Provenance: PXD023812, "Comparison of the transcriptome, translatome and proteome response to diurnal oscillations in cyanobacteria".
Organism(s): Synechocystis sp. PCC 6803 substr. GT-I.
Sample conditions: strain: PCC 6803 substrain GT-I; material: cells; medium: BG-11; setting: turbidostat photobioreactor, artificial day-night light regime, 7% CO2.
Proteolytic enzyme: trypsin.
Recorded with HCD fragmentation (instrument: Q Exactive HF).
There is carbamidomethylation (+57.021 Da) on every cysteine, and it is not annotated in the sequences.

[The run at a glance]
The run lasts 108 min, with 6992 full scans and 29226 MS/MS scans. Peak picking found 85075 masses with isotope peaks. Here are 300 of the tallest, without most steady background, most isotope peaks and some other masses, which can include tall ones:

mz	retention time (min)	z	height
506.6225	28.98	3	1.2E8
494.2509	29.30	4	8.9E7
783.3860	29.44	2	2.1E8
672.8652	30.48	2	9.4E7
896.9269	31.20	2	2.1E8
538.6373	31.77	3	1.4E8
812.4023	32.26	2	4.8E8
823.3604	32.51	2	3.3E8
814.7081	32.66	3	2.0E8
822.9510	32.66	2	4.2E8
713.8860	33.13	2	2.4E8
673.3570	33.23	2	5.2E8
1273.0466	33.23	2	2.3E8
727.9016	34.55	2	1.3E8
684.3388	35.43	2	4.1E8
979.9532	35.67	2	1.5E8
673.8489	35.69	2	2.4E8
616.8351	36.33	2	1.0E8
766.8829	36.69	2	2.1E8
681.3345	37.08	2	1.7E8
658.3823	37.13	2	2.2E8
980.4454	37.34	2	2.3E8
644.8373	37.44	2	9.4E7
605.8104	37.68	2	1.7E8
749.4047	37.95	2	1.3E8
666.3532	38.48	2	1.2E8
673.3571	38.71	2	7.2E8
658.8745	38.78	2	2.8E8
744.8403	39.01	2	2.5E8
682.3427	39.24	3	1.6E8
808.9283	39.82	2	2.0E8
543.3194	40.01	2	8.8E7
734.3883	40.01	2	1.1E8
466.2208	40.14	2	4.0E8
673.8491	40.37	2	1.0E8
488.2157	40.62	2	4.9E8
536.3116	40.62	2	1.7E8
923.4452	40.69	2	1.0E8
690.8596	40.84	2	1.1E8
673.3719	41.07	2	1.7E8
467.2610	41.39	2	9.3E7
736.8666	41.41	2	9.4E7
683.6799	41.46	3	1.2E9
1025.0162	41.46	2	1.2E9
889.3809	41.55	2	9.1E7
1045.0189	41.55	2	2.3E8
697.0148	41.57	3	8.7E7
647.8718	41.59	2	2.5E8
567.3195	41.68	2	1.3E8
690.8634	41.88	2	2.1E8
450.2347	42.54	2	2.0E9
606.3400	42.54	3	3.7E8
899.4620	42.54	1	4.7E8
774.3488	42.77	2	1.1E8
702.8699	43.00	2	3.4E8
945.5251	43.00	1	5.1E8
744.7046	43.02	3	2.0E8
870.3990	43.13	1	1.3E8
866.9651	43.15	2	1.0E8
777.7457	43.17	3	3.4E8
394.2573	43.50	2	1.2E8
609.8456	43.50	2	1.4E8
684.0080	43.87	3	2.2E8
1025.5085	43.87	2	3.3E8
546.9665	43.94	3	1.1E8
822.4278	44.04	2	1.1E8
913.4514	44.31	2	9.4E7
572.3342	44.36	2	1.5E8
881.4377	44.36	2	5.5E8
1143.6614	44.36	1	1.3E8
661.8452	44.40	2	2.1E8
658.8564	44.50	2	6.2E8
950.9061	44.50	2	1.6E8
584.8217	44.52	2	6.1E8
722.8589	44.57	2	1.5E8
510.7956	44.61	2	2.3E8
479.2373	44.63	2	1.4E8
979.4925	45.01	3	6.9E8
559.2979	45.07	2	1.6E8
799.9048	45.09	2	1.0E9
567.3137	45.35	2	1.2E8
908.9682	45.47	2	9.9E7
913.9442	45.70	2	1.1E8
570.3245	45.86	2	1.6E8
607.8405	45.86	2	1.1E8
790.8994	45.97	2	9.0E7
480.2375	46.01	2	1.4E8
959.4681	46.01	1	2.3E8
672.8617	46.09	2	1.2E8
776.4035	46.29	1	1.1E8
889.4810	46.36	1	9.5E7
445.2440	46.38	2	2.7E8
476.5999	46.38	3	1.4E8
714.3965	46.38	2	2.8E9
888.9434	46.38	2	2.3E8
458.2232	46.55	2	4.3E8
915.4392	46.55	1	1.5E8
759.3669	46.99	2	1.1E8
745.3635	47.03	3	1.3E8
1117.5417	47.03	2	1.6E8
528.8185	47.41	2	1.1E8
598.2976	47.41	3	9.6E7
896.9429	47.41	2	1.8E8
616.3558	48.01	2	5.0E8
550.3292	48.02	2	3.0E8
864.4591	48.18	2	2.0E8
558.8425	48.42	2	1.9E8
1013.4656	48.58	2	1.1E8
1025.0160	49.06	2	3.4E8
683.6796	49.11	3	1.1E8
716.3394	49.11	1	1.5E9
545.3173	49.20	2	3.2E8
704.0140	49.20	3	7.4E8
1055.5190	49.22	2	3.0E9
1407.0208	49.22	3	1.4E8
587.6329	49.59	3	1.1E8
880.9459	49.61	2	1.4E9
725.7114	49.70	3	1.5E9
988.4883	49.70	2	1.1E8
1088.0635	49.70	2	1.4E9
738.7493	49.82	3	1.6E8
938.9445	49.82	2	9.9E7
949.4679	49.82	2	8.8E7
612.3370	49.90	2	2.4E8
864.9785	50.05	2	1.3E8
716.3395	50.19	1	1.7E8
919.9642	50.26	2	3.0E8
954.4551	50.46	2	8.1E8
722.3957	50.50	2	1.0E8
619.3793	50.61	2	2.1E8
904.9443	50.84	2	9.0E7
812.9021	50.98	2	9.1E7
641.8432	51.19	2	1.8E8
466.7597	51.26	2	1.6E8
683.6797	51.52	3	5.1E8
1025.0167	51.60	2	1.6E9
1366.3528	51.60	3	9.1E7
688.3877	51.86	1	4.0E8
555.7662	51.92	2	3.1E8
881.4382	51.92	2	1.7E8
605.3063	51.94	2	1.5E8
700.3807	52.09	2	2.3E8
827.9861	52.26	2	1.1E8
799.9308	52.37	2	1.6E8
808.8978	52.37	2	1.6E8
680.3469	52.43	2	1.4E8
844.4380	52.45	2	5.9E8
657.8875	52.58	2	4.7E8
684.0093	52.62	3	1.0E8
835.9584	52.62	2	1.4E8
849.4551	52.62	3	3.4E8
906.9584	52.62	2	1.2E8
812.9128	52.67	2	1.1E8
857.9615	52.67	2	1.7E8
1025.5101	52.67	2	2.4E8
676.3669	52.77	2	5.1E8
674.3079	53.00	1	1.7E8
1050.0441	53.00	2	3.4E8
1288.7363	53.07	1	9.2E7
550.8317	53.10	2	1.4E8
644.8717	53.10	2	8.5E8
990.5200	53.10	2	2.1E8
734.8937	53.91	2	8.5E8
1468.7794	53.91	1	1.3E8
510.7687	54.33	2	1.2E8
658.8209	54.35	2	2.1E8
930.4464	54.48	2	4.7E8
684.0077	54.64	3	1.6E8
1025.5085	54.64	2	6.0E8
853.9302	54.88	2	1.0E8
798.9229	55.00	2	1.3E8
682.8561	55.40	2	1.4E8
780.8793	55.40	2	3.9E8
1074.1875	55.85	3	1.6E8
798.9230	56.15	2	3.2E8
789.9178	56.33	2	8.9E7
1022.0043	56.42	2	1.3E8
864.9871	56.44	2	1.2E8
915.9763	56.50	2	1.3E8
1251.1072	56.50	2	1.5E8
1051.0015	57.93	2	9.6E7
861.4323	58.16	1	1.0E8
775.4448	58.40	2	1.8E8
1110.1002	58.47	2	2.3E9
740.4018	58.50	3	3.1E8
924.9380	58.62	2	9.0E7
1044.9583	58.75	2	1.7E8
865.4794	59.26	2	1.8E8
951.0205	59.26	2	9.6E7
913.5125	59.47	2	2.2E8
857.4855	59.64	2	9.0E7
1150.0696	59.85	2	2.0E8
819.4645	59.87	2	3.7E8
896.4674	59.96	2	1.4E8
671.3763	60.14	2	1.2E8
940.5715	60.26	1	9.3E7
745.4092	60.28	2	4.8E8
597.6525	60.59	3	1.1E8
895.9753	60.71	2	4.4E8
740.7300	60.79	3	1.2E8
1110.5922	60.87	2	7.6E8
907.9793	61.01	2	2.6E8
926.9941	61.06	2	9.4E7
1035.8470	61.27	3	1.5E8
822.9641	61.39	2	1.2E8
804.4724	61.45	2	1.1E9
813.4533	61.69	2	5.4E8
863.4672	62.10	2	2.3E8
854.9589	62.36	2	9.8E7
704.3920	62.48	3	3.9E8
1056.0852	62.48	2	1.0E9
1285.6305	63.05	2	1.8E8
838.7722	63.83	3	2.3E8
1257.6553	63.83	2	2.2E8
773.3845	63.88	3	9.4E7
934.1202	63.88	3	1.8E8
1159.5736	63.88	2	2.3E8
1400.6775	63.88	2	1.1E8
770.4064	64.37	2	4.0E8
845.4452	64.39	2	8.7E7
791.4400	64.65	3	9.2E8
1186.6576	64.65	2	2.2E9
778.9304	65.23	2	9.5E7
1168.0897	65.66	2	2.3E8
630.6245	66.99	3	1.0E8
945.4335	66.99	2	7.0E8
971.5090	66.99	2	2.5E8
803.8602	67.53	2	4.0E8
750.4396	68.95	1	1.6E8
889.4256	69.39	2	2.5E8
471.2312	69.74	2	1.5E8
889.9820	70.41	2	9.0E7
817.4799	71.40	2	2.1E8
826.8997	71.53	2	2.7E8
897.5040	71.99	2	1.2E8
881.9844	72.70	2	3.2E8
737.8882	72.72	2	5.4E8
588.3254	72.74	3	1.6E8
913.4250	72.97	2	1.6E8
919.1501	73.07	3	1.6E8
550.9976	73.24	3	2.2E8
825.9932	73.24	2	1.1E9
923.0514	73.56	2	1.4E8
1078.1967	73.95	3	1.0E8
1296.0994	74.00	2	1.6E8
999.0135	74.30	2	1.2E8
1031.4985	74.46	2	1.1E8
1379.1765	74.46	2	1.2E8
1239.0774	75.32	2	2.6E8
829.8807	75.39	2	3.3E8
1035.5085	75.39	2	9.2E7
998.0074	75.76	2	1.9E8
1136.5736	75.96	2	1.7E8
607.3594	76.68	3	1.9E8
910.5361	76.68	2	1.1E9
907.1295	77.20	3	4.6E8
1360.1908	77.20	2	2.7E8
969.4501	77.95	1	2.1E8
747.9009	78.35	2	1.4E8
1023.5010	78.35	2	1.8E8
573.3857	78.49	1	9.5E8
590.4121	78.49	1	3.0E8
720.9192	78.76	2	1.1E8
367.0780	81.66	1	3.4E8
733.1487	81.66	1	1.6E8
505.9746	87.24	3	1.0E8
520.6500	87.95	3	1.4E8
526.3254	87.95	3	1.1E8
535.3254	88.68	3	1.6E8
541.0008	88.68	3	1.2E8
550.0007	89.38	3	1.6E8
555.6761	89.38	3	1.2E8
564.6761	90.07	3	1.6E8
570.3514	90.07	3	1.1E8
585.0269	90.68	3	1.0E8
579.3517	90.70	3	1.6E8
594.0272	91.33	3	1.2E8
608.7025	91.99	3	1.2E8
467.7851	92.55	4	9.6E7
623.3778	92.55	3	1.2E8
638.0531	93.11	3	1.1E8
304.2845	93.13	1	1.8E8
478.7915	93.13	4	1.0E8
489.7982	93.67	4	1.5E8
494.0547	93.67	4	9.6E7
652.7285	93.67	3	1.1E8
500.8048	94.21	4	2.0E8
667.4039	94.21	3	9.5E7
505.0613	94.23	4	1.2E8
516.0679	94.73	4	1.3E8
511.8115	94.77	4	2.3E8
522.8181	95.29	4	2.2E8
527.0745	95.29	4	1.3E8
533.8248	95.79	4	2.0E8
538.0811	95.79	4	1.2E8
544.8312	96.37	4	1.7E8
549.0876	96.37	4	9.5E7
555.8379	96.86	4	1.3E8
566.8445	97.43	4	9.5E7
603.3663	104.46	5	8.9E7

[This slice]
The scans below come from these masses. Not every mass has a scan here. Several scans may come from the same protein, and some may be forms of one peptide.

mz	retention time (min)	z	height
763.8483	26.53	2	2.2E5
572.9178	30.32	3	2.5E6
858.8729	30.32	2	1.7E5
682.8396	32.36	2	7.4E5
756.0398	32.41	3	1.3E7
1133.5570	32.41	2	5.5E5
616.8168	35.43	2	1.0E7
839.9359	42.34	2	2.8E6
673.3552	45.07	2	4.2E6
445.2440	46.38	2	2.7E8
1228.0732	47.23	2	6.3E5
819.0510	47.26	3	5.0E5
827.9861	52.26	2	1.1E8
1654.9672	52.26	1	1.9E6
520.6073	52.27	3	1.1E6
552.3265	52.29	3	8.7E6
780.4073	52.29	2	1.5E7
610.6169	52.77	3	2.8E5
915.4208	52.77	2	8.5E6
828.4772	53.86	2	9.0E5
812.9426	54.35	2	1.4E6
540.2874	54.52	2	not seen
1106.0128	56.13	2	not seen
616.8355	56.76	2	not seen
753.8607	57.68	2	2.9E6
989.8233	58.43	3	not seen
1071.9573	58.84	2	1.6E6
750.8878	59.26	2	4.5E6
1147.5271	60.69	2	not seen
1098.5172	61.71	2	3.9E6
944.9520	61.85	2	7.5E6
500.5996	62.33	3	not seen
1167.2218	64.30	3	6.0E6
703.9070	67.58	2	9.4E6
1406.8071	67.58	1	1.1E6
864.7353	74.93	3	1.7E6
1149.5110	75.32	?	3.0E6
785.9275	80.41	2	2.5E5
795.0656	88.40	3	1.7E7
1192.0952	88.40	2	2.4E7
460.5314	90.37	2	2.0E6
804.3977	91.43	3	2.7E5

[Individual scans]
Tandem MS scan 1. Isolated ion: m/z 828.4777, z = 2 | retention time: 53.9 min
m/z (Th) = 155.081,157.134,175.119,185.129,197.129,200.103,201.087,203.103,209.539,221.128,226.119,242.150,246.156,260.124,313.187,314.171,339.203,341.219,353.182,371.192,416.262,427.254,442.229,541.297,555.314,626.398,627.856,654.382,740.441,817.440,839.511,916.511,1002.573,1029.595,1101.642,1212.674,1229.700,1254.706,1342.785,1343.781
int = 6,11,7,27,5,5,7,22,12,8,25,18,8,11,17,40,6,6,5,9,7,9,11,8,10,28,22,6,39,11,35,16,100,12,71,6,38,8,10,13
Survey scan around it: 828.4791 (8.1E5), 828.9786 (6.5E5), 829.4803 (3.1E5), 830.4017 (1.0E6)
Match: IAQ(+0.98)LQVYVNPIAVAR - very strong, 98%
From: CyanoQ (psbQ, P73048)
Peak annotations: 157.134 is a2 | 175.119 is y1 | 185.129 is b2 | 201.087 is int(AQ(+0.98)) | 242.150 is int(LQ) | 246.156 is y2 | 314.171 is b3 | 341.219 is int(LQV) | 371.192 is int(Q(+0.98)LQ) | 416.262 is y4 | 427.254 is b4 | 442.229 is int(AQ(+0.98)LQ) | 555.314 is b5 | 626.398 is y6 | 654.382 is b6 | 740.441 is y7 | 817.440 is b7 | 839.511 is y8 | 916.511 is b8 | 1002.573 is y9 | 1101.642 is y10 | 1212.674 is y11-NH3 | 1229.700 is y11 | 1342.785 is y12 | 1343.781 is y12 isotope

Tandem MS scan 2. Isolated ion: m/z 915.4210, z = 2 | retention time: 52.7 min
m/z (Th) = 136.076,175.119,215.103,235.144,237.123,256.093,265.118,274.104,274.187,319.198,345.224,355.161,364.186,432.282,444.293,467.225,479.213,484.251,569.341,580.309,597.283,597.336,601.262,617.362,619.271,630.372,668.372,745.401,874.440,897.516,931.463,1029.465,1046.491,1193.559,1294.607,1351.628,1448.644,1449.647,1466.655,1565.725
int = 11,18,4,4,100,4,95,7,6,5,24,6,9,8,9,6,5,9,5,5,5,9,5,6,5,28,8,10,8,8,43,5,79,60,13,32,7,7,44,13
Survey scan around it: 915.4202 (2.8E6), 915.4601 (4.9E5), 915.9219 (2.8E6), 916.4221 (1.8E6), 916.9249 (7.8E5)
Match: TYVDGTFN(+0.98)GEDWVAVR - very strong, 99%
From: Carboxyl-terminal-processing protease (prc, P73458)
Peak annotations: 136.076 is imm Y | 175.119 is y1 | 215.103 is int(VD) | 237.123 is a2 | 256.093 is int(DGT-H2O) | 265.118 is b2 | 274.104 is int(DGT) | 274.187 is y2 | 345.224 is y3 | 364.186 is b3 | 444.293 is y4 | 479.213 is b4 | 597.283 is y10 2+ | 619.271 is b6-H2O | 630.372 is y5 | 745.401 is y6 | 874.440 is y7 | 931.463 is y8 | 1029.465 is y9-NH3 | 1046.491 is y9 | 1193.559 is y10 | 1294.607 is y11 | 1351.628 is y12 | 1448.644 is y13-H2O | 1449.647 is y13-H2O isotope | 1466.655 is y13 | 1565.725 is y14

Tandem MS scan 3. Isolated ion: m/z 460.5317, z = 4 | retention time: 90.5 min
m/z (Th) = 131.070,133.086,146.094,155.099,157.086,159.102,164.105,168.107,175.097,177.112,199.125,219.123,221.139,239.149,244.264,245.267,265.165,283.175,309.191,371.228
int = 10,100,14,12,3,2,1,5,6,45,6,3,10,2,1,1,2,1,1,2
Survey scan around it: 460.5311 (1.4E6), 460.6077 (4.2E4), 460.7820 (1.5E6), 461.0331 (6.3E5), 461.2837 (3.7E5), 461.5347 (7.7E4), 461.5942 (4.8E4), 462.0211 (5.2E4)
Match: no confident match

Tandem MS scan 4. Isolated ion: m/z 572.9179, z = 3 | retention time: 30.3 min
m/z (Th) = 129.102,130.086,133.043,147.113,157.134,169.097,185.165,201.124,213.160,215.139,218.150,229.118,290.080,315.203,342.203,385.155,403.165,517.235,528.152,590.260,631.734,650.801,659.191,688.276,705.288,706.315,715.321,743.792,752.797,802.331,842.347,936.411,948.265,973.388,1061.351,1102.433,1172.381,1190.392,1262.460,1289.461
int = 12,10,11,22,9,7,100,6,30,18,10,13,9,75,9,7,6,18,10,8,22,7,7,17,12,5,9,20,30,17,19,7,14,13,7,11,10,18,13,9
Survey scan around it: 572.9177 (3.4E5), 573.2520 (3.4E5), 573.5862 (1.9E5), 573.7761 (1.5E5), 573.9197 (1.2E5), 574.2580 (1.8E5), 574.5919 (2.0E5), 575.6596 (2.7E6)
Match: IVEICEMHDCDPAK - very strong, 99%
From: Chromophore lyase CpcS/CpeS 2 (cpcS2, P73092)
Peak annotations: 129.102 is y1-H2O | 130.086 is y1-NH3 | 133.043 is imm C(cam) | 147.113 is y1 | 169.097 is int(PA) | 185.165 is a2 | 201.124 is y2-NH3 | 213.160 is b2 | 218.150 is y2 | 229.118 is int(VE) | 290.080 is int(CE) | 315.203 is y3 | 342.203 is b3 | 385.155 is int(EIC-H2O) | 403.165 is int(EIC) | 528.152 is int(HDCD) | 590.260 is y5 | 631.734 is y10 2+ | 688.276 is y11 2+ | 705.288 is y6 | 743.792 is y12-H2O 2+ | 752.797 is y12 2+ | 802.331 is y13 2+ | 842.347 is y7 | 973.388 is y8 | 1102.433 is y9 | 1262.460 is y10

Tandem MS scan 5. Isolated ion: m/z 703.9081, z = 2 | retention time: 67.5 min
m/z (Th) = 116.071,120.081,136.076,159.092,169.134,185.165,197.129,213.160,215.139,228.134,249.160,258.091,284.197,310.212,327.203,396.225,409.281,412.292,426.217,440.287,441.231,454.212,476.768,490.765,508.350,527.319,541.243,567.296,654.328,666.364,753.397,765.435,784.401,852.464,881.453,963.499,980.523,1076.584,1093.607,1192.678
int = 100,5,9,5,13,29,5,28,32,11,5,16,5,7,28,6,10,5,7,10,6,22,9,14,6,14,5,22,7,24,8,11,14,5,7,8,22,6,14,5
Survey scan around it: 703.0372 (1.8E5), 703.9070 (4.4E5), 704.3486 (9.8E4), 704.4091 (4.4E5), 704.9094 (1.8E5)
Match: VINLSPCPVLVVP - very strong, 99%
From: Universal stress protein Sll1654 (sll1654, P72817)
Peak annotations: 116.071 is y1 | 185.165 is a2 | 197.129 is y2-H2O | 213.160 is b2 | 215.139 is y2 | 228.134 is int(IN) | 258.091 is int(PC) | 310.212 is int(PVL) | 327.203 is b3 | 409.281 is y4-H2O | 412.292 is a4 | 440.287 is b4 | 454.212 is int(PCPV) | 508.350 is int(PVLVV) | 527.319 is b5 | 567.296 is int(PCPVL) | 666.364 is int(PCPVLV) | 784.401 is b7 | 881.453 is b8 | 963.499 is b9-NH3 | 980.523 is b9 | 1076.584 is b10-NH3 | 1093.607 is b10 | 1192.678 is b11

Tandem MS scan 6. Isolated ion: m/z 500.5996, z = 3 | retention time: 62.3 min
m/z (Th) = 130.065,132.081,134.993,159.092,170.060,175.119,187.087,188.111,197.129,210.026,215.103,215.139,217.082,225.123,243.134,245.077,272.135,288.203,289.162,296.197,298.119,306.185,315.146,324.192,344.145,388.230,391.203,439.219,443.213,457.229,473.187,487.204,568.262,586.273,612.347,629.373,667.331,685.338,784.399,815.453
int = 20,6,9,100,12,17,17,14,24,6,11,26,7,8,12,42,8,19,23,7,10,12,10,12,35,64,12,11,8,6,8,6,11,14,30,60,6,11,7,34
Match: ELVDEVWQIVNR - very strong, 99%
From: Carboxyl-terminal-processing protease (prc, P73458)
Peak annotations: 159.092 is imm W | 175.119 is y1 | 215.103 is int(VD) | 215.139 is a2 | 217.082 is int(DE-CO) | 225.123 is b2-H2O | 243.134 is b2 | 245.077 is int(DE) | 272.135 is y2-NH3 | 289.162 is y2 | 315.146 is int(WQ) | 324.192 is b3-H2O | 344.145 is int(VDE) | 388.230 is y3 | 439.219 is b4-H2O | 443.213 is int(VDEV) | 457.229 is b4 | 568.262 is b5-H2O | 586.273 is b5 | 612.347 is y5-NH3 | 629.373 is y5 | 667.331 is b6-H2O | 685.338 is b6 | 815.453 is y6

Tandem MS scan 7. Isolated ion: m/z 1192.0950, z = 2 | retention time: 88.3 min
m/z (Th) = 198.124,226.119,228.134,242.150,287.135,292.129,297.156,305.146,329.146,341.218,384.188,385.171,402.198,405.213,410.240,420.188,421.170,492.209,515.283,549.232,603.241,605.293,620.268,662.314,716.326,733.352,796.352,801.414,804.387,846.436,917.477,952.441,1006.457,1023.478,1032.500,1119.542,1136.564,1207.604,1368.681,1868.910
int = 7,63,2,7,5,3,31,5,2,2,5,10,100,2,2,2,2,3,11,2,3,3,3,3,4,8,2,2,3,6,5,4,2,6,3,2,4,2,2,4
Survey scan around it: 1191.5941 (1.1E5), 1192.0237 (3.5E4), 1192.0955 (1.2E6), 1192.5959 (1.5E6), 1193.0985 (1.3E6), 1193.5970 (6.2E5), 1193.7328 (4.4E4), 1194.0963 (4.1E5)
Match: IQYQEALADFDSFLNLLPQAS - very strong, 99%
From: CyanoQ (psbQ, P73048)
Peak annotations: 198.124 is int(PQ-CO) | 226.119 is int(PQ) | 228.134 is int(LN) | 242.150 is b2 | 287.135 is y3-H2O | 292.129 is int(QY) | 297.156 is int(PQA) | 305.146 is y3 | 329.146 is int(QEA) | 341.218 is int(LNL) | 384.188 is y4-H2O | 385.171 is y4-NH3 | 402.198 is y4 | 405.213 is b3 | 410.240 is int(LPQA) | 420.188 is int(QYQ) | 421.170 is int(YQE) | 492.209 is int(YQEA) | 515.283 is y5 | 549.232 is int(QYQE) | 662.314 is b5 | 716.326 is b6-NH3 | 733.352 is b6 | 846.436 is b7 | 917.477 is b8 | 1032.500 is b9 | 1868.910 is b16

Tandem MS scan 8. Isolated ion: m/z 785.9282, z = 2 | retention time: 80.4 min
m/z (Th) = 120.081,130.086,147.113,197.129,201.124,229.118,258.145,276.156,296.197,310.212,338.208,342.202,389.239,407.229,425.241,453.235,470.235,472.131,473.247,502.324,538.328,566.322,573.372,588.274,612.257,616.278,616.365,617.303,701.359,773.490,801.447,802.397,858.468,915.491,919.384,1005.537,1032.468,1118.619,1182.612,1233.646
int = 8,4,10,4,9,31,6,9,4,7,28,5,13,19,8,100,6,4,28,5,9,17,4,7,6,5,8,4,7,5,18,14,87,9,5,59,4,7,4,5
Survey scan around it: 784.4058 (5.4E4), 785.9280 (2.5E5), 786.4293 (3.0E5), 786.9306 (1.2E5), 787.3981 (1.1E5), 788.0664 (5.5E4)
Match: (-17.03)-QLLDLFGGQNLLEK - very strong, 99%
From: DNA repair protein RecN (recN, P74374)
Peak annotations: 120.081 is imm F | 130.086 is y1-NH3 | 147.113 is y1 | 197.129 is a2 | 201.124 is int(LD-CO) | 229.118 is int(LD) | 258.145 is y2-H2O | 276.156 is y2 | 310.212 is a3 | 338.208 is b3 | 342.202 is int(LLD) | 389.239 is y3 | 425.241 is a4 | 453.235 is b4 | 502.324 is y4 | 566.322 is b5 | 616.365 is y5 | 801.447 is y7 | 858.468 is y8 | 1005.537 is y9 | 1118.619 is y10 | 1182.612 is b11 | 1233.646 is y11

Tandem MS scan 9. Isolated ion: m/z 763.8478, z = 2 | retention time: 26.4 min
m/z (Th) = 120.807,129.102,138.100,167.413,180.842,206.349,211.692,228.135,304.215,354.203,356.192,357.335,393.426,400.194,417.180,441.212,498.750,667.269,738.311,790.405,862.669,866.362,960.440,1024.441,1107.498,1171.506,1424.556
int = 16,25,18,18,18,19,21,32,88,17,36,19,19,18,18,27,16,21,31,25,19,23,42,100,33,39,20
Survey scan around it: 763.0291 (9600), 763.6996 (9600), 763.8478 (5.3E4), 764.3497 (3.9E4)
Match: LNQFSAQASEEM(+15.99)R - very strong, 99%
From: Carboxyl-terminal-processing protease (prc, P73458)
Peak annotations: 228.135 is b2 | 356.192 is b3 | 667.269 is y5 | 738.311 is y6 | 866.362 is y7 | 960.440 is y9-CH4SO | 1024.441 is y9 | 1171.506 is y10

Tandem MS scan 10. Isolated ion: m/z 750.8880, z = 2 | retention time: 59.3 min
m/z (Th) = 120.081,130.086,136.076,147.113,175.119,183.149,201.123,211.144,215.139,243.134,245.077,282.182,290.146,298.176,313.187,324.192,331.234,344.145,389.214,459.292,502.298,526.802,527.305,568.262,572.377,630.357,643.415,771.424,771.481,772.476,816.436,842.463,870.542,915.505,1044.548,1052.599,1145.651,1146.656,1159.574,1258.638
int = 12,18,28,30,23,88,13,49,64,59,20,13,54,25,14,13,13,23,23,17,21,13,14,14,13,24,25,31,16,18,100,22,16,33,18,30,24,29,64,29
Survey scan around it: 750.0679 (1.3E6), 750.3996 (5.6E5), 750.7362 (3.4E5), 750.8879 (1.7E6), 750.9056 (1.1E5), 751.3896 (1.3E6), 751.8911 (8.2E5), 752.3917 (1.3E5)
Compared with scan 6, this peptide measures about 0.98 Da heavier. Recurring here: scan 6's b2 and y1. Moved by the same mass: that scan's y2 to 290.146, y3 to 389.214, y5 to 630.357, y6 to 816.436.
Match: ELVDEVWQIVN(+0.98)R - very strong, 99%
From: Carboxyl-terminal-processing protease (prc, P73458)
Peak annotations: 175.119 is y1 | 215.139 is a2 | 243.134 is b2 | 245.077 is int(DE) | 290.146 is y2 | 324.192 is b3-H2O | 344.145 is int(VDE) | 389.214 is y3 | 502.298 is y4 | 568.262 is b5-H2O | 630.357 is y5 | 816.436 is y6 | 915.505 is y7 | 1044.548 is y8 | 1159.574 is y9 | 1258.638 is y10

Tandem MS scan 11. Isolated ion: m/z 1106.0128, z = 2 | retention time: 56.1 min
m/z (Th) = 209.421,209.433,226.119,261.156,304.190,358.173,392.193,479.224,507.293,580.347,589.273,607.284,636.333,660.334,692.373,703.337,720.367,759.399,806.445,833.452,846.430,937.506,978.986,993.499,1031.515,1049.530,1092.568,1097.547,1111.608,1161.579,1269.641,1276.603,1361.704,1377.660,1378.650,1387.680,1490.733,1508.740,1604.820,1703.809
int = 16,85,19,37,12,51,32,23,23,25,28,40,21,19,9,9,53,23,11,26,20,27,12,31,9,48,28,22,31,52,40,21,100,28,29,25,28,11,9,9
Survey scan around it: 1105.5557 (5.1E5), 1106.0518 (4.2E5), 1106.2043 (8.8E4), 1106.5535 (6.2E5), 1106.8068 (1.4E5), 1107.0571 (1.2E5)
Match: GMVN(+0.98)GGWM(+15.99)PTAVFSPESGITR - strong, 90%
From: Perosamine synthetase (rfbE, P72893)
Peak annotations: 759.399 is y7 | 846.430 is y8 | 993.499 is y9 | 1092.568 is y10 | 1361.704 is y13 | 1490.733 is y14-H2O | 1508.740 is y14

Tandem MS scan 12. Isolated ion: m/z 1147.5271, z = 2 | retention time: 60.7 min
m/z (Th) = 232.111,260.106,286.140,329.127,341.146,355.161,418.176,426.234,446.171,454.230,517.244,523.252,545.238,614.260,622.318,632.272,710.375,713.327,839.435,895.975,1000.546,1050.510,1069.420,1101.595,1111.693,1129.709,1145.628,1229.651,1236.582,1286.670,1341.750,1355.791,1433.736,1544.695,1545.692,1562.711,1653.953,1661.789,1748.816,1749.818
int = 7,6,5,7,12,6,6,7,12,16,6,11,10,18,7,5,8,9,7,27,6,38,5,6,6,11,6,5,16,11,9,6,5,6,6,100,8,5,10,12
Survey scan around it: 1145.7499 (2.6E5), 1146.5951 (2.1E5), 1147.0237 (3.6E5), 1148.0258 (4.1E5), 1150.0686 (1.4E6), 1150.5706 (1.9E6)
Match: N(+0.98)GICVSVPNDWPQDTDFTVK with an M+1 precursor - strong, 90%
From: Slr0398 protein (slr0398, P74428)
Peak annotations: 232.111 is int(CV-CO) | 260.106 is int(CV) | 286.140 is b3 | 341.146 is int(PQD) | 418.176 is a4 | 446.171 is b4 | 517.244 is a5 | 545.238 is b5 | 614.260 is b6-H2O | 632.272 is b6 | 710.375 is y6 | 713.327 is b7-H2O | 1050.510 is y9 | 1236.582 is y10 | 1544.695 is y13-H2O | 1545.692 is y13-NH3 | 1562.711 is y13 | 1661.789 is y14 | 1748.816 is y15 | 1749.818 is y15 isotope

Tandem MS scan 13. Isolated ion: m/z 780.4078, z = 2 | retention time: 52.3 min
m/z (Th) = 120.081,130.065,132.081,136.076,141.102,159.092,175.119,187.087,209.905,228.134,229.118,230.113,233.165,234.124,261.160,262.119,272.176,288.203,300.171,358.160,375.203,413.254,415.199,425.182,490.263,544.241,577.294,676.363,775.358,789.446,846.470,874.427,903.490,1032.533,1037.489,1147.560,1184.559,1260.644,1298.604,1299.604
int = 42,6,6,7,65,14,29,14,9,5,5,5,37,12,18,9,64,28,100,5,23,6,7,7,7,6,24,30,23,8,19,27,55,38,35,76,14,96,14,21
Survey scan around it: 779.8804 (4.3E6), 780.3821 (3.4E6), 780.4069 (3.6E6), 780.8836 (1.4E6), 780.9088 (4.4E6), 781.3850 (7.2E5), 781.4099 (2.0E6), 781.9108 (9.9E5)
Match: IWLDEGGIVSTVDR - very strong, 99%
From: Carboxyl-terminal-processing protease (prc, P73458)
Peak annotations: 159.092 is imm W | 175.119 is y1 | 228.134 is int(GGI) | 229.118 is int(LD) | 272.176 is a2 | 300.171 is b2 | 358.160 is int(LDE) | 413.254 is b3 | 415.199 is int(WLD) | 490.263 is y4 | 544.241 is int(WLDE) | 577.294 is y5 | 676.363 is y6 | 789.446 is y7 | 846.470 is y8 | 903.490 is y9 | 1032.533 is y10 | 1147.560 is y11 | 1260.644 is y12
Likely co-fragmented peptide: FLNFYVNEEDIR, 2+, precursor 779.88. Ions: 261.160 is b2 | 288.203 is y2 | 375.203 is b3 | 775.358 is y6 | 874.427 is y7 | 1037.489 is y8 | 1184.559 is y9 | 1298.604 is y10

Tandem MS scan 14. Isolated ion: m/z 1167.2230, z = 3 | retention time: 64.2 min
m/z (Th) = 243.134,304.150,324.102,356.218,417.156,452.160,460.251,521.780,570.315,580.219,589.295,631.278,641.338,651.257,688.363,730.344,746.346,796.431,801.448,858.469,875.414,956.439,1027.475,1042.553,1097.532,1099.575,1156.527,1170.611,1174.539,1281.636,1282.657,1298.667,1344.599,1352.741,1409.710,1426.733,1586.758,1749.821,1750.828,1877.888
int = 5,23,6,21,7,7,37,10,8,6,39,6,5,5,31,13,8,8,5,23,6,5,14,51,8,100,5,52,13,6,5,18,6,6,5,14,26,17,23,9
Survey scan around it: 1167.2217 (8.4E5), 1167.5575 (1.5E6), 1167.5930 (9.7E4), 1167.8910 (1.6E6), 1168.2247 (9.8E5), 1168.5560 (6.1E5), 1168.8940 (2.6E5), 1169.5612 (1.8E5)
Match: IIEVDCPEAFSTFLQYCQQAGPSGLVERPTS - very strong, 99%
From: Slr0398 protein (slr0398, P74428)
Peak annotations: 243.134 is int(IE) | 304.150 is y3 | 324.102 is int(YC) | 356.218 is b3 | 417.156 is int(CQQ) | 452.160 is int(QYC) | 460.251 is y4 | 521.780 is y10 2+ | 570.315 is b5 | 580.219 is int(QYCQ) | 589.295 is y5 | 688.363 is y6 | 730.344 is b6 | 801.448 is y7 | 858.469 is y8 | 875.414 is y16 2+ | 956.439 is b8 | 1027.475 is b9 | 1042.553 is y10 | 1099.575 is y11 | 1156.527 is b10-H2O | 1170.611 is y12 | 1174.539 is b10 | 1281.636 is y13-NH3 | 1298.667 is y13 | 1409.710 is y14-NH3 | 1426.733 is y14 | 1586.758 is y15 | 1749.821 is y16 | 1750.828 is b15 | 1877.888 is y17

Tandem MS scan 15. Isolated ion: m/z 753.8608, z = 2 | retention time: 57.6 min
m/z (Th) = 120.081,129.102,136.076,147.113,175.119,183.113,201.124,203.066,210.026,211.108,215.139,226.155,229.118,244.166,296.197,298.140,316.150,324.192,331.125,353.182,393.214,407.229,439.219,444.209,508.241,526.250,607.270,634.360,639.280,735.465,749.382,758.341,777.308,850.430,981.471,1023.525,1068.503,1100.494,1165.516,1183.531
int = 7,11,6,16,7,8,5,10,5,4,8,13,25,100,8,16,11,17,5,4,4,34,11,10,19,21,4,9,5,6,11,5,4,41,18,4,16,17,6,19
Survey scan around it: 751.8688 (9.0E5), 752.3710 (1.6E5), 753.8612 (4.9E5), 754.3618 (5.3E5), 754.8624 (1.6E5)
Match: (-17.03)-QVIDSMTDNLYPK - very strong, 99%
From: Perosamine synthetase (rfbE, P72893)
Peak annotations: 129.102 is y1-H2O | 136.076 is imm Y | 147.113 is y1 | 183.113 is a2 | 201.124 is int(ID-CO) | 203.066 is int(DS) | 211.108 is b2 | 226.155 is y2-H2O | 229.118 is int(ID) | 244.166 is y2 | 296.197 is a3 | 298.140 is int(IDS-H2O) | 316.150 is int(IDS) | 324.192 is b3 | 331.125 is int(TDN) | 407.229 is y3 | 439.219 is b4 | 444.209 is int(TDNL) | 508.241 is b5-H2O | 526.250 is b5 | 634.360 is y5 | 639.280 is b6-H2O | 749.382 is y6 | 758.341 is b7 | 850.430 is y7 | 981.471 is y8 | 1068.503 is y9 | 1100.494 is b10 | 1165.516 is y10-H2O | 1183.531 is y10

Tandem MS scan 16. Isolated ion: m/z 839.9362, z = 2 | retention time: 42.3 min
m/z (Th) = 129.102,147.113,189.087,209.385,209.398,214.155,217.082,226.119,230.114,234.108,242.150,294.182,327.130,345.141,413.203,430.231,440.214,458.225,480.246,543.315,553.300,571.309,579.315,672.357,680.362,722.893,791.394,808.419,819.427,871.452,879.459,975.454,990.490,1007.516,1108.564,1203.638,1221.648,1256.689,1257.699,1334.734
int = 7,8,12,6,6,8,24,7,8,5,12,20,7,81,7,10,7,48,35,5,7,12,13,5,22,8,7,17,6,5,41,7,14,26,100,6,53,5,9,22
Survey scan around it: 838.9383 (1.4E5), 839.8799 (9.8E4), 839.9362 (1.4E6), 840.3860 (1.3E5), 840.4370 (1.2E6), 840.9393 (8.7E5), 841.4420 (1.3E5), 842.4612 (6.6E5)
Match: SEQLLTQAQTVGEFK - very strong, 99%
From: Alanine--tRNA ligase (alaS, P74423)
Peak annotations: 129.102 is y1-H2O | 147.113 is y1 | 189.087 is a2 | 214.155 is int(QL-CO) | 217.082 is b2 | 230.114 is int(TQ) | 242.150 is int(QL) | 294.182 is y2 | 327.130 is b3-H2O | 345.141 is b3 | 430.231 is a4 | 440.214 is b4-H2O | 458.225 is b4 | 480.246 is y4 | 543.315 is a5 | 553.300 is b5-H2O | 571.309 is b5 | 579.315 is y5 | 672.357 is b6 | 680.362 is y6 | 722.893 is y13-H2O 2+ | 791.394 is y7-NH3 | 808.419 is y7 | 871.452 is b8 | 879.459 is y8 | 990.490 is y9-NH3 | 1007.516 is y9 | 1108.564 is y10 | 1203.638 is y11-H2O | 1221.648 is y11 | 1334.734 is y12

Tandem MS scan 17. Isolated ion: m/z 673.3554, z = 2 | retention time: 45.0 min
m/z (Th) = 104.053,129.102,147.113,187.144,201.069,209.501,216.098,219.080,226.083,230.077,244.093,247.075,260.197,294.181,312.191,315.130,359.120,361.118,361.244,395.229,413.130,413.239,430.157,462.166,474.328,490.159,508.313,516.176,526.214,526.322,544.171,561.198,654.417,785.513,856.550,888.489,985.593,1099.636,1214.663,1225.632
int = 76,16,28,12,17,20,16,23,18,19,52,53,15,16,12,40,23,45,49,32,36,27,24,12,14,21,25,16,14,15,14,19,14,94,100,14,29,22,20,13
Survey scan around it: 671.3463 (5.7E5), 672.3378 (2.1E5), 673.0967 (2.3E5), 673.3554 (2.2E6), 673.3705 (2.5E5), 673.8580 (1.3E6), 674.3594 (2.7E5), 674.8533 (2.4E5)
Match: MDNEALPTITIK - very strong, 99%
From: Slr0398 protein (slr0398, P74428)
Peak annotations: 104.053 is imm M | 129.102 is y1-H2O | 147.113 is y1 | 216.098 is int(NE-CO) | 219.080 is a2 | 226.083 is int(NE-H2O) | 230.077 is int(DN) | 244.093 is int(NE) | 247.075 is b2 | 260.197 is y2 | 294.181 is int(LPT-H2O) | 312.191 is int(LPT) | 315.130 is int(NEA) | 359.120 is int(DNE) | 361.118 is b3 | 361.244 is y3 | 413.239 is int(PTIT) | 430.157 is int(DNEA) | 462.166 is a4 | 474.328 is y4 | 490.159 is b4 | 526.322 is int(PTITI) | 544.171 is b5-NH3 | 561.198 is b5 | 654.417 is y6-H2O | 785.513 is y7 | 856.550 is y8 | 985.593 is y9 | 1099.636 is y10 | 1214.663 is y11

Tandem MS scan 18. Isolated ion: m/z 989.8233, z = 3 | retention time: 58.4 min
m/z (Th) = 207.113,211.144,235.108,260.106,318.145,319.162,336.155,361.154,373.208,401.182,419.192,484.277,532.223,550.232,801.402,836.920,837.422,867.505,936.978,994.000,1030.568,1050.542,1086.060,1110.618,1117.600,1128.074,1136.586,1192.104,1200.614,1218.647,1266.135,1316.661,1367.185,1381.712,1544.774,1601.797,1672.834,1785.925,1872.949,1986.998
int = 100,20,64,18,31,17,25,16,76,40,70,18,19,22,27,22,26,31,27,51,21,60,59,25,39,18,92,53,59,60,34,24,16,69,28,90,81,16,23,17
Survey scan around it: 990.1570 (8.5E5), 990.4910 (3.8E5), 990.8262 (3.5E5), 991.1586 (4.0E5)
Match: SFTTMQTALNSLAGYYTSYGARPIPEK - very strong, 99%
From: Photosystem II lipoprotein Psb27 (psb27, P74367)
Peak annotations: 207.113 is a2 | 211.144 is int(PI) | 235.108 is b2 | 260.106 is int(MQ) | 318.145 is b3-H2O | 336.155 is b3 | 361.154 is int(TMQ) | 373.208 is y3 | 419.192 is b4-H2O | 550.232 is b5-H2O | 801.402 is y14 2+ | 836.920 is y15 2+ | 837.422 is y15 2+ isotope | 867.505 is y8 | 936.978 is y17 2+ | 994.000 is y18 2+ | 1030.568 is y9 | 1050.542 is y19 2+ | 1086.060 is y20 2+ | 1117.600 is y10 | 1128.074 is y21-NH3 2+ | 1136.586 is y21 2+ | 1192.104 is y22-NH3 2+ | 1200.614 is y22 2+ | 1218.647 is y11 | 1266.135 is y23 2+ | 1316.661 is y24 2+ | 1367.185 is y25 2+ | 1381.712 is y12 | 1544.774 is y13 | 1601.797 is y14 | 1672.834 is y15 | 1785.925 is y16 | 1872.949 is y17 | 1986.998 is y18

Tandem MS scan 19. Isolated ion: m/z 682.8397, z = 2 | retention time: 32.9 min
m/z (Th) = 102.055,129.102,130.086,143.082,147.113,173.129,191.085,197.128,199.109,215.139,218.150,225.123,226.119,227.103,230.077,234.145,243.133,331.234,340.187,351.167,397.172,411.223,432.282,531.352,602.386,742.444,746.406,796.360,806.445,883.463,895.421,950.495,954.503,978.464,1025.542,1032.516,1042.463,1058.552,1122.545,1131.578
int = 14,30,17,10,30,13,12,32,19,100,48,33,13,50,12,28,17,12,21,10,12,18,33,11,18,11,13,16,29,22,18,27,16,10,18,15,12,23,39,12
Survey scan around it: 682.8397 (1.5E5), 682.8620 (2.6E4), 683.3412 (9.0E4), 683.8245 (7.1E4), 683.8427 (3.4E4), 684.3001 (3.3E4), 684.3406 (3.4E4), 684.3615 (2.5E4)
Match: ELGDGSGM(+15.99)AVTIAK - very strong, 99%
From: Carboxyl-terminal-processing protease (prc, P73458)
Peak annotations: 102.055 is a1 | 129.102 is y1-H2O | 130.086 is y1-NH3 | 147.113 is y1 | 215.139 is a2 | 218.150 is y2 | 225.123 is b2-H2O | 230.077 is int(GDG) | 243.133 is b2 | 331.234 is y3 | 397.172 is b4-H2O | 432.282 is y4 | 531.352 is y5 | 602.386 is y6 | 742.444 is y8-CH4SO | 806.445 is y8 | 950.495 is y10 | 1058.552 is y12-CH4SO | 1122.545 is y12

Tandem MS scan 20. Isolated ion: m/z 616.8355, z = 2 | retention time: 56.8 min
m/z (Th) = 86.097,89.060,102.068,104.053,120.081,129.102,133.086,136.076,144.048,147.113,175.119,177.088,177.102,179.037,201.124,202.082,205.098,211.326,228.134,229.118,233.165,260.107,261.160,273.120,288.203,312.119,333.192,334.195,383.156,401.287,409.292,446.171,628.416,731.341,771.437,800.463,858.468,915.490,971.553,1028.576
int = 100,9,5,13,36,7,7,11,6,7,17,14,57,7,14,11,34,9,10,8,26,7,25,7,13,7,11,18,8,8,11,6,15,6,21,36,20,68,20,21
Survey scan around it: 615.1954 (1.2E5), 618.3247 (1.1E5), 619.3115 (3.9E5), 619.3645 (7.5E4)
Match: GFLN(+0.98)GDNLLIR - very strong, 99%
From: Alanine--tRNA ligase (alaS, P74423)
Peak annotations: 86.097 is imm L/I | 120.081 is imm F | 175.119 is y1 | 177.102 is a2 | 201.124 is int(LN(+0.98)-CO) | 205.098 is b2 | 228.134 is int(NL) | 229.118 is int(LN(+0.98)) | 233.165 is int(FL-CO) | 261.160 is int(FL) | 288.203 is y2 | 401.287 is y3 | 628.416 is y5 | 800.463 is y7 | 915.490 is y8 | 1028.576 is y9

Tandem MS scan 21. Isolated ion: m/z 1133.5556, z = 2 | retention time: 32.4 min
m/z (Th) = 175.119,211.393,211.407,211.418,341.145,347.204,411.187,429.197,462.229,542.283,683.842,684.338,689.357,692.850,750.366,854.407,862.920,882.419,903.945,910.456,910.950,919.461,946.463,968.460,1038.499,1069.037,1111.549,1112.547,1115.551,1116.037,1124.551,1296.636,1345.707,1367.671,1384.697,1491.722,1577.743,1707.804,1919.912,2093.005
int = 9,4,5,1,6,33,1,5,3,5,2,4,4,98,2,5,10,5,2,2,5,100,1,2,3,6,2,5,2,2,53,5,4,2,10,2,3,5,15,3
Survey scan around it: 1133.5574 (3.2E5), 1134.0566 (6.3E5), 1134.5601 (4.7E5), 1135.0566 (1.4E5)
Match: EAIDLPQDAPNRQEVQDTAR - very strong, 99%
From: Photosystem II lipoprotein Psb27 (psb27, P74367)
Peak annotations: 175.119 is y1 | 341.145 is int(PQD) | 347.204 is y3 | 411.187 is b4-H2O | 429.197 is b4 | 462.229 is y4 | 542.283 is b5 | 683.842 is y12-H2O 2+ | 684.338 is y12-NH3 2+ | 689.357 is y6 | 692.850 is y12 2+ | 750.366 is y13 2+ | 854.407 is y15-NH3 2+ | 862.920 is y15 2+ | 882.419 is b8 | 910.456 is y16-H2O 2+ | 910.950 is y16-NH3 2+ | 919.461 is y16 2+ | 946.463 is y8 | 968.460 is y17-NH3 2+ | 1069.037 is y19 2+ | 1124.551 is parent-H2O 2+ | 1296.636 is y11-NH3 | 1367.671 is y12-NH3 | 1384.697 is y12 | 1577.743 is b14 | 1707.804 is y15-NH3 | 1919.912 is b17

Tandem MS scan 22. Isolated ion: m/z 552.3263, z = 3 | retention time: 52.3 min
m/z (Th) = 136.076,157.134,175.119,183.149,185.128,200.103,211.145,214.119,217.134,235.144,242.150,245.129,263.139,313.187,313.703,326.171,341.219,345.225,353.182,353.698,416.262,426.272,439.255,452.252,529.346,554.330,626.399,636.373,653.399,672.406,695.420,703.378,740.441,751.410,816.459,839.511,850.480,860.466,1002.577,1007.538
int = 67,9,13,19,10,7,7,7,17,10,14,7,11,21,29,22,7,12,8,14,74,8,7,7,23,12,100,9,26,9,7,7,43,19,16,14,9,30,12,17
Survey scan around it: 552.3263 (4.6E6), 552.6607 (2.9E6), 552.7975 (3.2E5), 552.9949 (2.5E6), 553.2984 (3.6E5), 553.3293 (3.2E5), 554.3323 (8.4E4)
Against scan 1, this peptide measures about 0.98 Da lighter. Recurring here: scan 1's b2, y1, y4, y6, y7, y8 and y9. Shifted by that mass: scan 1's b3 to 313.187, b4 to 426.272, b5 to 554.330, b6 to 653.399, b7 to 816.459.
Match: IAQLQVYVNPIAVAR - very strong, 99%
From: CyanoQ (psbQ, P73048)
Peak annotations: 136.076 is imm Y | 157.134 is a2 | 175.119 is y1 | 183.149 is int(PI-CO) | 185.128 is b2 | 200.103 is int(AQ) | 211.145 is int(PI) | 214.119 is int(VN) | 235.144 is int(VY-CO) | 242.150 is int(QL) | 263.139 is int(VY) | 313.187 is b3 | 313.703 is y6 2+ | 341.219 is int(LQV) | 345.225 is y3 | 416.262 is y4 | 426.272 is b4 | 529.346 is y5 | 554.330 is b5 | 626.399 is y6 | 636.373 is b6-NH3 | 653.399 is b6 | 740.441 is y7 | 816.459 is b7 | 839.511 is y8 | 1002.577 is y9

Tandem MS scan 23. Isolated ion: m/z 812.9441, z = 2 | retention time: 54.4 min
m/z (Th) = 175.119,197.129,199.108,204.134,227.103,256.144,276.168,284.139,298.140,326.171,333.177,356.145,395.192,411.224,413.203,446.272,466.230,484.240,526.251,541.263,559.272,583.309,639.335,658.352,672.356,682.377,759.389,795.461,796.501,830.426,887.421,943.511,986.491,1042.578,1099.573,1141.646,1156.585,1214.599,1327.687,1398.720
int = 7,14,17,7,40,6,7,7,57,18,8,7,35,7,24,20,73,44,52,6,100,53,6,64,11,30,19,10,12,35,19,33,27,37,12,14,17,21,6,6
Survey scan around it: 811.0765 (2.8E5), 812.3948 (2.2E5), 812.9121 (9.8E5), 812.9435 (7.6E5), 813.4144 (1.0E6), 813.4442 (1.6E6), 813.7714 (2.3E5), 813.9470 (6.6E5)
Match: (+26.02)-LGESAVVLASIPEEGK - strong, 90%
From: Alanine--tRNA ligase (alaS, P74423)
Peak annotations: 197.129 is b2 | 199.108 is int(PE-CO) | 204.134 is y2 | 227.103 is int(PE) | 326.171 is b3 | 333.177 is y3 | 356.145 is int(PEE) | 395.192 is b4-H2O | 413.203 is b4 | 466.230 is b5-H2O | 484.240 is b5 | 541.263 is y5-H2O | 559.272 is y5 | 583.309 is b6 | 672.356 is y6 | 682.377 is b7 | 759.389 is y7 | 795.461 is b8 | 830.426 is y8 | 943.511 is y9 | 1042.578 is y10 | 1141.646 is y11

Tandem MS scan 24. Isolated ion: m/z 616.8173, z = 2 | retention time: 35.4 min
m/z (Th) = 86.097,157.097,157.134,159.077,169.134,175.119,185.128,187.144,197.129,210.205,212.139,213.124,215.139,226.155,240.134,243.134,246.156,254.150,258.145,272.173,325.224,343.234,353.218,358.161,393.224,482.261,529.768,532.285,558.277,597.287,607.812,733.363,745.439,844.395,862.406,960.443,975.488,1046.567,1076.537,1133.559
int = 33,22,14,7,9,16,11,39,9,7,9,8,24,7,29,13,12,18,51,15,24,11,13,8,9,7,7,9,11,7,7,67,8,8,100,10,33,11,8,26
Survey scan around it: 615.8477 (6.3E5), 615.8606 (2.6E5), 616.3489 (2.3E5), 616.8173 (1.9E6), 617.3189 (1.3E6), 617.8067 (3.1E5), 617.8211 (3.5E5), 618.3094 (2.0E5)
Match: VGTLEDPQFAR - very strong, 99%
From: Carboxyl-terminal-processing protease (prc, P73458)
Peak annotations: 86.097 is imm L/I | 157.097 is b2 | 159.077 is int(GT) | 175.119 is y1 | 187.144 is int(TL-CO) | 197.129 is int(TL-H2O) | 215.139 is int(TL) | 240.134 is b3-H2O | 243.134 is int(LE) | 246.156 is y2 | 258.145 is b3 | 353.218 is b4-H2O | 358.161 is int(LED) | 393.224 is y3 | 482.261 is b5-H2O | 529.768 is y9-H2O 2+ | 558.277 is y10-H2O 2+ | 597.287 is b6-H2O | 607.812 is parent-H2O 2+ | 733.363 is y6 | 844.395 is y7-H2O | 862.406 is y7 | 975.488 is y8 | 1076.537 is y9 | 1133.559 is y10

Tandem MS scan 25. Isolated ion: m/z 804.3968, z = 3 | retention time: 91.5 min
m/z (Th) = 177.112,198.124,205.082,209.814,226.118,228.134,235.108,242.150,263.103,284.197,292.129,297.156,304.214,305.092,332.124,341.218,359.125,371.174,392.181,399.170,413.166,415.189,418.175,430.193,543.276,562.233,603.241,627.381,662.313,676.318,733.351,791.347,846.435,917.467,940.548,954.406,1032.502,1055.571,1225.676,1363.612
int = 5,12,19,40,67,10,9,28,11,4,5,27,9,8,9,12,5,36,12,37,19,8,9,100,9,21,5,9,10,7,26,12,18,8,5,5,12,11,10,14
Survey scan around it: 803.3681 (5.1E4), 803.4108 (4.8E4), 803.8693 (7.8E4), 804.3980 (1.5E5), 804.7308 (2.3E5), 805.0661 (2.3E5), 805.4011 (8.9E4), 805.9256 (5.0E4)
Match: IQYQEALADFDSFLNLLPQAS(+27.99) - weak, 40%
From: CyanoQ (psbQ, P73048), if the peptide is right
Peak annotations: 205.082 is y2 | 242.150 is b2 | 297.156 is int(PQA) | 341.218 is int(LNL) | 413.166 is y4-NH3 | 430.193 is y4 | 543.276 is y5 | 662.313 is b5 | 733.351 is b6 | 846.435 is b7 | 917.467 is b8 | 1032.502 is b9 | 1363.612 is b12-H2O

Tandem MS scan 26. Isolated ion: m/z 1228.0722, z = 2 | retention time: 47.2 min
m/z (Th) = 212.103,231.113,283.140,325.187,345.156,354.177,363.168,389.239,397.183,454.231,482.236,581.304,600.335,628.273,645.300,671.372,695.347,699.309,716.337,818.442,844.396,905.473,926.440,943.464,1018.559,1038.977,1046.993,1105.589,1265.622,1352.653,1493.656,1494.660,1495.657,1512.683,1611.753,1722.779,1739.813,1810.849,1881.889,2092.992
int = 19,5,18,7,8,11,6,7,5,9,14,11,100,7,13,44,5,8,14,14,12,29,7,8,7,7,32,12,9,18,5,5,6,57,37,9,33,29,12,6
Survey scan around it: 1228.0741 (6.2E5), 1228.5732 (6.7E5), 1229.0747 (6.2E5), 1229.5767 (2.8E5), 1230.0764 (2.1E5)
Match: FTNPNAAQVCSCSLSFAPNLEK - very strong, 99%
From: Uncharacterized protein slr1565 (slr1565, P74596)
Peak annotations: 212.103 is int(NP) | 231.113 is b2-H2O | 283.140 is int(PNA) | 325.187 is int(PNL) | 345.156 is b3-H2O | 354.177 is int(PNAA) | 363.168 is b3 | 389.239 is y3 | 397.183 is int(NPNA) | 454.231 is int(PNLE) | 482.236 is int(PNAAQ) | 581.304 is int(PNAAQV) | 600.335 is y5 | 628.273 is b6-NH3 | 645.300 is b6 | 671.372 is y6 | 699.309 is b7-NH3 | 716.337 is b7 | 818.442 is y7 | 844.396 is b8 | 905.473 is y8 | 926.440 is b9-NH3 | 943.464 is b9 | 1018.559 is y9 | 1046.993 is y19 2+ | 1105.589 is y10 | 1265.622 is y11 | 1352.653 is y12 | 1495.657 is y13-NH3 | 1512.683 is y13 | 1611.753 is y14 | 1722.779 is y15-NH3 | 1739.813 is y15 | 1810.849 is y16 | 1881.889 is y17 | 2092.992 is y19

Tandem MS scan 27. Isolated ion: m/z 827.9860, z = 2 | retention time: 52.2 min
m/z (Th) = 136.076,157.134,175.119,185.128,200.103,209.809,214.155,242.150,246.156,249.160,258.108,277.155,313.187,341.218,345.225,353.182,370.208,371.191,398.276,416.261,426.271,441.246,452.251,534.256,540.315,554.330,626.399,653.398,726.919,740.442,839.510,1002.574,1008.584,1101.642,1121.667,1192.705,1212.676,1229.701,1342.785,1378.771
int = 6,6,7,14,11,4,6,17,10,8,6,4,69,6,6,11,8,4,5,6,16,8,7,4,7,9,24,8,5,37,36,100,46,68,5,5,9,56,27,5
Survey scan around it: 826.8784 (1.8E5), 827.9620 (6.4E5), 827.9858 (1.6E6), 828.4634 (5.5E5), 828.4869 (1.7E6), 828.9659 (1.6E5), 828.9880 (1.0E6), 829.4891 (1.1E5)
The same neutral mass as scan 22, in a different charge state and at about the same time. Recurring here: that scan's b6, y1, y3, y4, y6, y7, y8 and y9.
Match: IAQLQVYVNPIAVAR - very strong, 99%
From: CyanoQ (psbQ, P73048)
Peak annotations: 136.076 is imm Y | 157.134 is a2 | 175.119 is y1 | 185.128 is b2 | 200.103 is int(AQ) | 214.155 is int(QL-CO) | 242.150 is int(QL) | 246.156 is y2 | 313.187 is b3 | 341.218 is int(LQV) | 345.225 is y3 | 370.208 is int(QLQ) | 398.276 is a4 | 416.261 is y4 | 426.271 is b4 | 441.246 is int(AQLQ) | 554.330 is b5 | 626.399 is y6 | 653.398 is b6 | 740.442 is y7 | 839.510 is y8 | 1002.574 is y9 | 1101.642 is y10 | 1212.676 is y11-NH3 | 1229.701 is y11 | 1342.785 is y12

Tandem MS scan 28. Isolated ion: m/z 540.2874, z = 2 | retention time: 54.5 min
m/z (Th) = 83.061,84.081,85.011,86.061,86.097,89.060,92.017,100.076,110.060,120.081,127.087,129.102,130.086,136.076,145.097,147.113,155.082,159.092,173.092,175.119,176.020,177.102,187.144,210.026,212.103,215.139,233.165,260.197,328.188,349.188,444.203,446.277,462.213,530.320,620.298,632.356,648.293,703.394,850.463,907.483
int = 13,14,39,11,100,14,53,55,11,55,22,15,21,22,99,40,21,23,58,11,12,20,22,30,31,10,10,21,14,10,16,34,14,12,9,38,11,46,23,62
Match: ATGFAWWIK - very strong, 99%
From: 4-alpha-glucanotransferase (malQ, P72785)
Peak annotations: 84.081 is imm K-NH3 | 86.097 is imm L/I | 120.081 is imm F | 129.102 is y1-H2O | 130.086 is y1-NH3 | 145.097 is a2 | 147.113 is y1 | 155.082 is b2-H2O | 159.092 is imm W | 173.092 is b2 | 212.103 is b3-H2O | 260.197 is y2 | 444.203 is int(AWW) | 446.277 is y3 | 462.213 is int(GFAW) | 632.356 is y4 | 703.394 is y5 | 850.463 is y6 | 907.483 is y7

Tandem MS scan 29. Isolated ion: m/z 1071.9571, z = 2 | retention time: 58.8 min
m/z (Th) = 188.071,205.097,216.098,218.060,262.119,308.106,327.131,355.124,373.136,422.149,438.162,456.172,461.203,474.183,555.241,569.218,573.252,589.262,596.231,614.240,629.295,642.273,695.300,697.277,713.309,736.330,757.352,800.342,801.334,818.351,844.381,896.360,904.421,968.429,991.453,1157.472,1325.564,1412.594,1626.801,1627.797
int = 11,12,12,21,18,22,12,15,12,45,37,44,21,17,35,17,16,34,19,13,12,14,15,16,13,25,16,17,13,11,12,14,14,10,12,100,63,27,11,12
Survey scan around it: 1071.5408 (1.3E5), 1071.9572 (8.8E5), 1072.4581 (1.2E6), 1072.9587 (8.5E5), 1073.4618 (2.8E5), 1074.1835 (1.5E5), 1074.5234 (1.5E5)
Match: EENTVSASPAPAYEQFCGW - very strong, 99%
From: Chromophore lyase CpcS/CpeS 2 (cpcS2, P73092)
Peak annotations: 205.097 is y1 | 216.098 is int(NT) | 218.060 is int(CG) | 262.119 is y2 | 308.106 is int(FC) | 355.124 is b3-H2O | 373.136 is b3 | 422.149 is y3 | 456.172 is b4-H2O | 461.203 is int(PAYE) | 474.183 is b4 | 555.241 is b5-H2O | 569.218 is y4 | 573.252 is b5 | 589.262 is int(PAYEQ) | 629.295 is int(PAPAYE) | 642.273 is b6-H2O | 697.277 is y5 | 713.309 is b7-H2O | 736.330 is int(PAYEQF) | 800.342 is b8-H2O | 801.334 is b8-NH3 | 818.351 is b8 | 968.429 is b10-H2O | 1157.472 is y9 | 1325.564 is y11 | 1412.594 is y12

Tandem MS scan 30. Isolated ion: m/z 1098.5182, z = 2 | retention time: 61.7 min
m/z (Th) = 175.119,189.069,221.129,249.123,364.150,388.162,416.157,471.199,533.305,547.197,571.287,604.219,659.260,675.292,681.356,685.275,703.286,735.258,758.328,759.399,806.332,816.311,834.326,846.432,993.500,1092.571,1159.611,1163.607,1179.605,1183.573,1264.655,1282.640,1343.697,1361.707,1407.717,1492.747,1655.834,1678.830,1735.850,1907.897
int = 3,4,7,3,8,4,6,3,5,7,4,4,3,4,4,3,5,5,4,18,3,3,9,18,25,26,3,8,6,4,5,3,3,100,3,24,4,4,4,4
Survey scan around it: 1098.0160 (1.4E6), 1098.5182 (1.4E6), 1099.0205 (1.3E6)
Match: GMVN(+0.98)GGWMPTAVFSPESGITR with an M+1 precursor - strong, 90%
From: Perosamine synthetase (rfbE, P72893)
Peak annotations: 175.119 is y1 | 189.069 is b2 | 416.157 is int(N(+0.98)GGW) | 533.305 is y5 | 675.292 is a7 | 681.356 is y13 2+ | 685.275 is b7-H2O | 703.286 is b7 | 759.399 is y7 | 806.332 is a8 | 816.311 is b8-H2O | 834.326 is b8 | 846.432 is y8 | 993.500 is y9 | 1092.571 is y10 | 1163.607 is y11 | 1264.655 is y12 | 1343.697 is y13-H2O | 1361.707 is y13 | 1492.747 is y14 | 1678.830 is y15 | 1735.850 is y16 | 1907.897 is y18

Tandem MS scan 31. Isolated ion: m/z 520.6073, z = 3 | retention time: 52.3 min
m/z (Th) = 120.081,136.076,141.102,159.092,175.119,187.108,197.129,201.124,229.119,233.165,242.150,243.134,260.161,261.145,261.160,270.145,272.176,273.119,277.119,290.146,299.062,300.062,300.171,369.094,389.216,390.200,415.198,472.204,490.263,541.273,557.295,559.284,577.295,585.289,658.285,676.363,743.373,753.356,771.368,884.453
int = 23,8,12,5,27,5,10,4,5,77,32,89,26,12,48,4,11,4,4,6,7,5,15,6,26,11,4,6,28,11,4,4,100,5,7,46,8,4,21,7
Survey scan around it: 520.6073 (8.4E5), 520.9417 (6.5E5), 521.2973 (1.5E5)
Same neutral mass as scan 13, at another charge and at about the same time. Shared peaks include that scan's b2, y1, y4, y5 and y6.
Match: IWLDEGGIVSTVDR - very strong, 99%
From: Carboxyl-terminal-processing protease (prc, P73458)
Peak annotations: 159.092 is imm W | 175.119 is y1 | 187.108 is int(VS) | 201.124 is int(TV) | 229.119 is int(LD) | 272.176 is a2 | 273.119 is y2-NH3 | 290.146 is y2 | 300.171 is b2 | 389.216 is y3 | 415.198 is int(WLD) | 490.263 is y4 | 559.284 is y5-H2O | 577.295 is y5 | 676.363 is y6 | 743.373 is a7 | 753.356 is b7-H2O | 771.368 is b7 | 884.453 is b8

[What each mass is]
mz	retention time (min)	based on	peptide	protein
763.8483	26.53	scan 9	LNQFSAQASEEM(+15.99)R	prc
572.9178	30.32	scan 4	IVEICEMHDCDPAK	cpcS2
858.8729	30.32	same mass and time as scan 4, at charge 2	IVEICEMHDCDPAK	cpcS2
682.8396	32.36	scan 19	ELGDGSGM(+15.99)AVTIAK	prc
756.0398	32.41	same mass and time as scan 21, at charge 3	EAIDLPQDAPNRQEVQDTAR	psb27
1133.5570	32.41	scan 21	EAIDLPQDAPNRQEVQDTAR	psb27
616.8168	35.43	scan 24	VGTLEDPQFAR	prc
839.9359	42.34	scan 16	SEQLLTQAQTVGEFK	alaS
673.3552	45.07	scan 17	MDNEALPTITIK	Slr0398 protein (P74428)
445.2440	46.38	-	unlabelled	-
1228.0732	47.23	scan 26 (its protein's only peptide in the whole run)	FTNPNAAQVCSCSLSFAPNLEK	slr1565 (rests on one peptide)
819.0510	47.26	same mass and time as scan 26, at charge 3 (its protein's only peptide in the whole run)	FTNPNAAQVCSCSLSFAPNLEK	slr1565 (rests on one peptide)
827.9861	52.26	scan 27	IAQLQVYVNPIAVAR	psbQ
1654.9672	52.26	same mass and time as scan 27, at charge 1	IAQLQVYVNPIAVAR	psbQ
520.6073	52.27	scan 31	IWLDEGGIVSTVDR	prc
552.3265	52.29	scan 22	IAQLQVYVNPIAVAR	psbQ
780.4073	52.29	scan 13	IWLDEGGIVSTVDR	prc
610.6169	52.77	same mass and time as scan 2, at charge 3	TYVDGTFN(+0.98)GEDWVAVR	prc
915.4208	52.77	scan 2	TYVDGTFN(+0.98)GEDWVAVR	prc
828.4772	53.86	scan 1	IAQ(+0.98)LQVYVNPIAVAR	psbQ
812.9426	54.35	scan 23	(+26.02)-LGESAVVLASIPEEGK	alaS
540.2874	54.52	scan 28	ATGFAWWIK	malQ
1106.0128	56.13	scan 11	GMVN(+0.98)GGWM(+15.99)PTAVFSPESGITR	rfbE
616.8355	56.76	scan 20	GFLN(+0.98)GDNLLIR	alaS
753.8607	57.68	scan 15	(-17.03)-QVIDSMTDNLYPK	rfbE
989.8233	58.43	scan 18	SFTTMQTALNSLAGYYTSYGARPIPEK	psb27
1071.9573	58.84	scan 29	EENTVSASPAPAYEQFCGW	cpcS2
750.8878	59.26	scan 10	ELVDEVWQIVN(+0.98)R	prc
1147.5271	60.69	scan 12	N(+0.98)GICVSVPNDWPQDTDFTVK with an M+1 precursor	Slr0398 protein (P74428)
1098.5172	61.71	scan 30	GMVN(+0.98)GGWMPTAVFSPESGITR with an M+1 precursor	rfbE
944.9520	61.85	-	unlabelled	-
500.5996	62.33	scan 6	ELVDEVWQIVNR	prc
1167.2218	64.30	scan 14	IIEVDCPEAFSTFLQYCQQAGPSGLVERPTS	Slr0398 protein (P74428)
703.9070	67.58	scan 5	VINLSPCPVLVVP	sll1654
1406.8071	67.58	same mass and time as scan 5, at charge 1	VINLSPCPVLVVP	sll1654
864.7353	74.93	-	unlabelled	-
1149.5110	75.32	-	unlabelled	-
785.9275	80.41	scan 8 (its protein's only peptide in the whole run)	(-17.03)-QLLDLFGGQNLLEK	recN (rests on one peptide)
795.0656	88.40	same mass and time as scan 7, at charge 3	IQYQEALADFDSFLNLLPQAS	psbQ
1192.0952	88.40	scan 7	IQYQEALADFDSFLNLLPQAS	psbQ
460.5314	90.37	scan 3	unlabelled	-
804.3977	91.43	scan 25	IQYQEALADFDSFLNLLPQAS(+27.99) (only a guess)	psbQ, if the peptide is right

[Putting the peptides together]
- Scans 1, 7, 22 and 27: 2 peptides of CyanoQ (psbQ, P73048). These scans cover residues 38-52 and 129-149 of its 149 residues. Scan 25 may belong here too.
- Scans 2, 6, 9, 10, 13, 19, 24 and 31: 6 peptides of Carboxyl-terminal-processing protease (prc, P73458). These scans cover residues 42-69, 226-238, 273-286, 348-361 and 398-408 of its 423 residues.
- Scans 4 and 29: 2 peptides of Chromophore lyase CpcS/CpeS 2 (cpcS2, P73092). These scans cover residues 47-60 and 174-192 of its 192 residues.
- Scans 11, 15 and 30: 2 peptides of Perosamine synthetase (rfbE, P72893). These scans cover residues 280-300 and 359-371 of its 378 residues.
- Scans 12, 14 and 17: 3 peptides of Slr0398 protein (slr0398, P74428). These scans cover residues 77-96, 100-111 and 131-161 of its 161 residues.
- Scans 16, 20 and 23: 3 peptides of Alanine--tRNA ligase (alaS, P74423). These scans cover residues 508-518, 756-770 and 795-810 of its 877 residues.
- Scans 18 and 21: 2 peptides of Photosystem II lipoprotein Psb27 (psb27, P74367). These scans cover residues 48-67 and 88-114 of its 134 residues.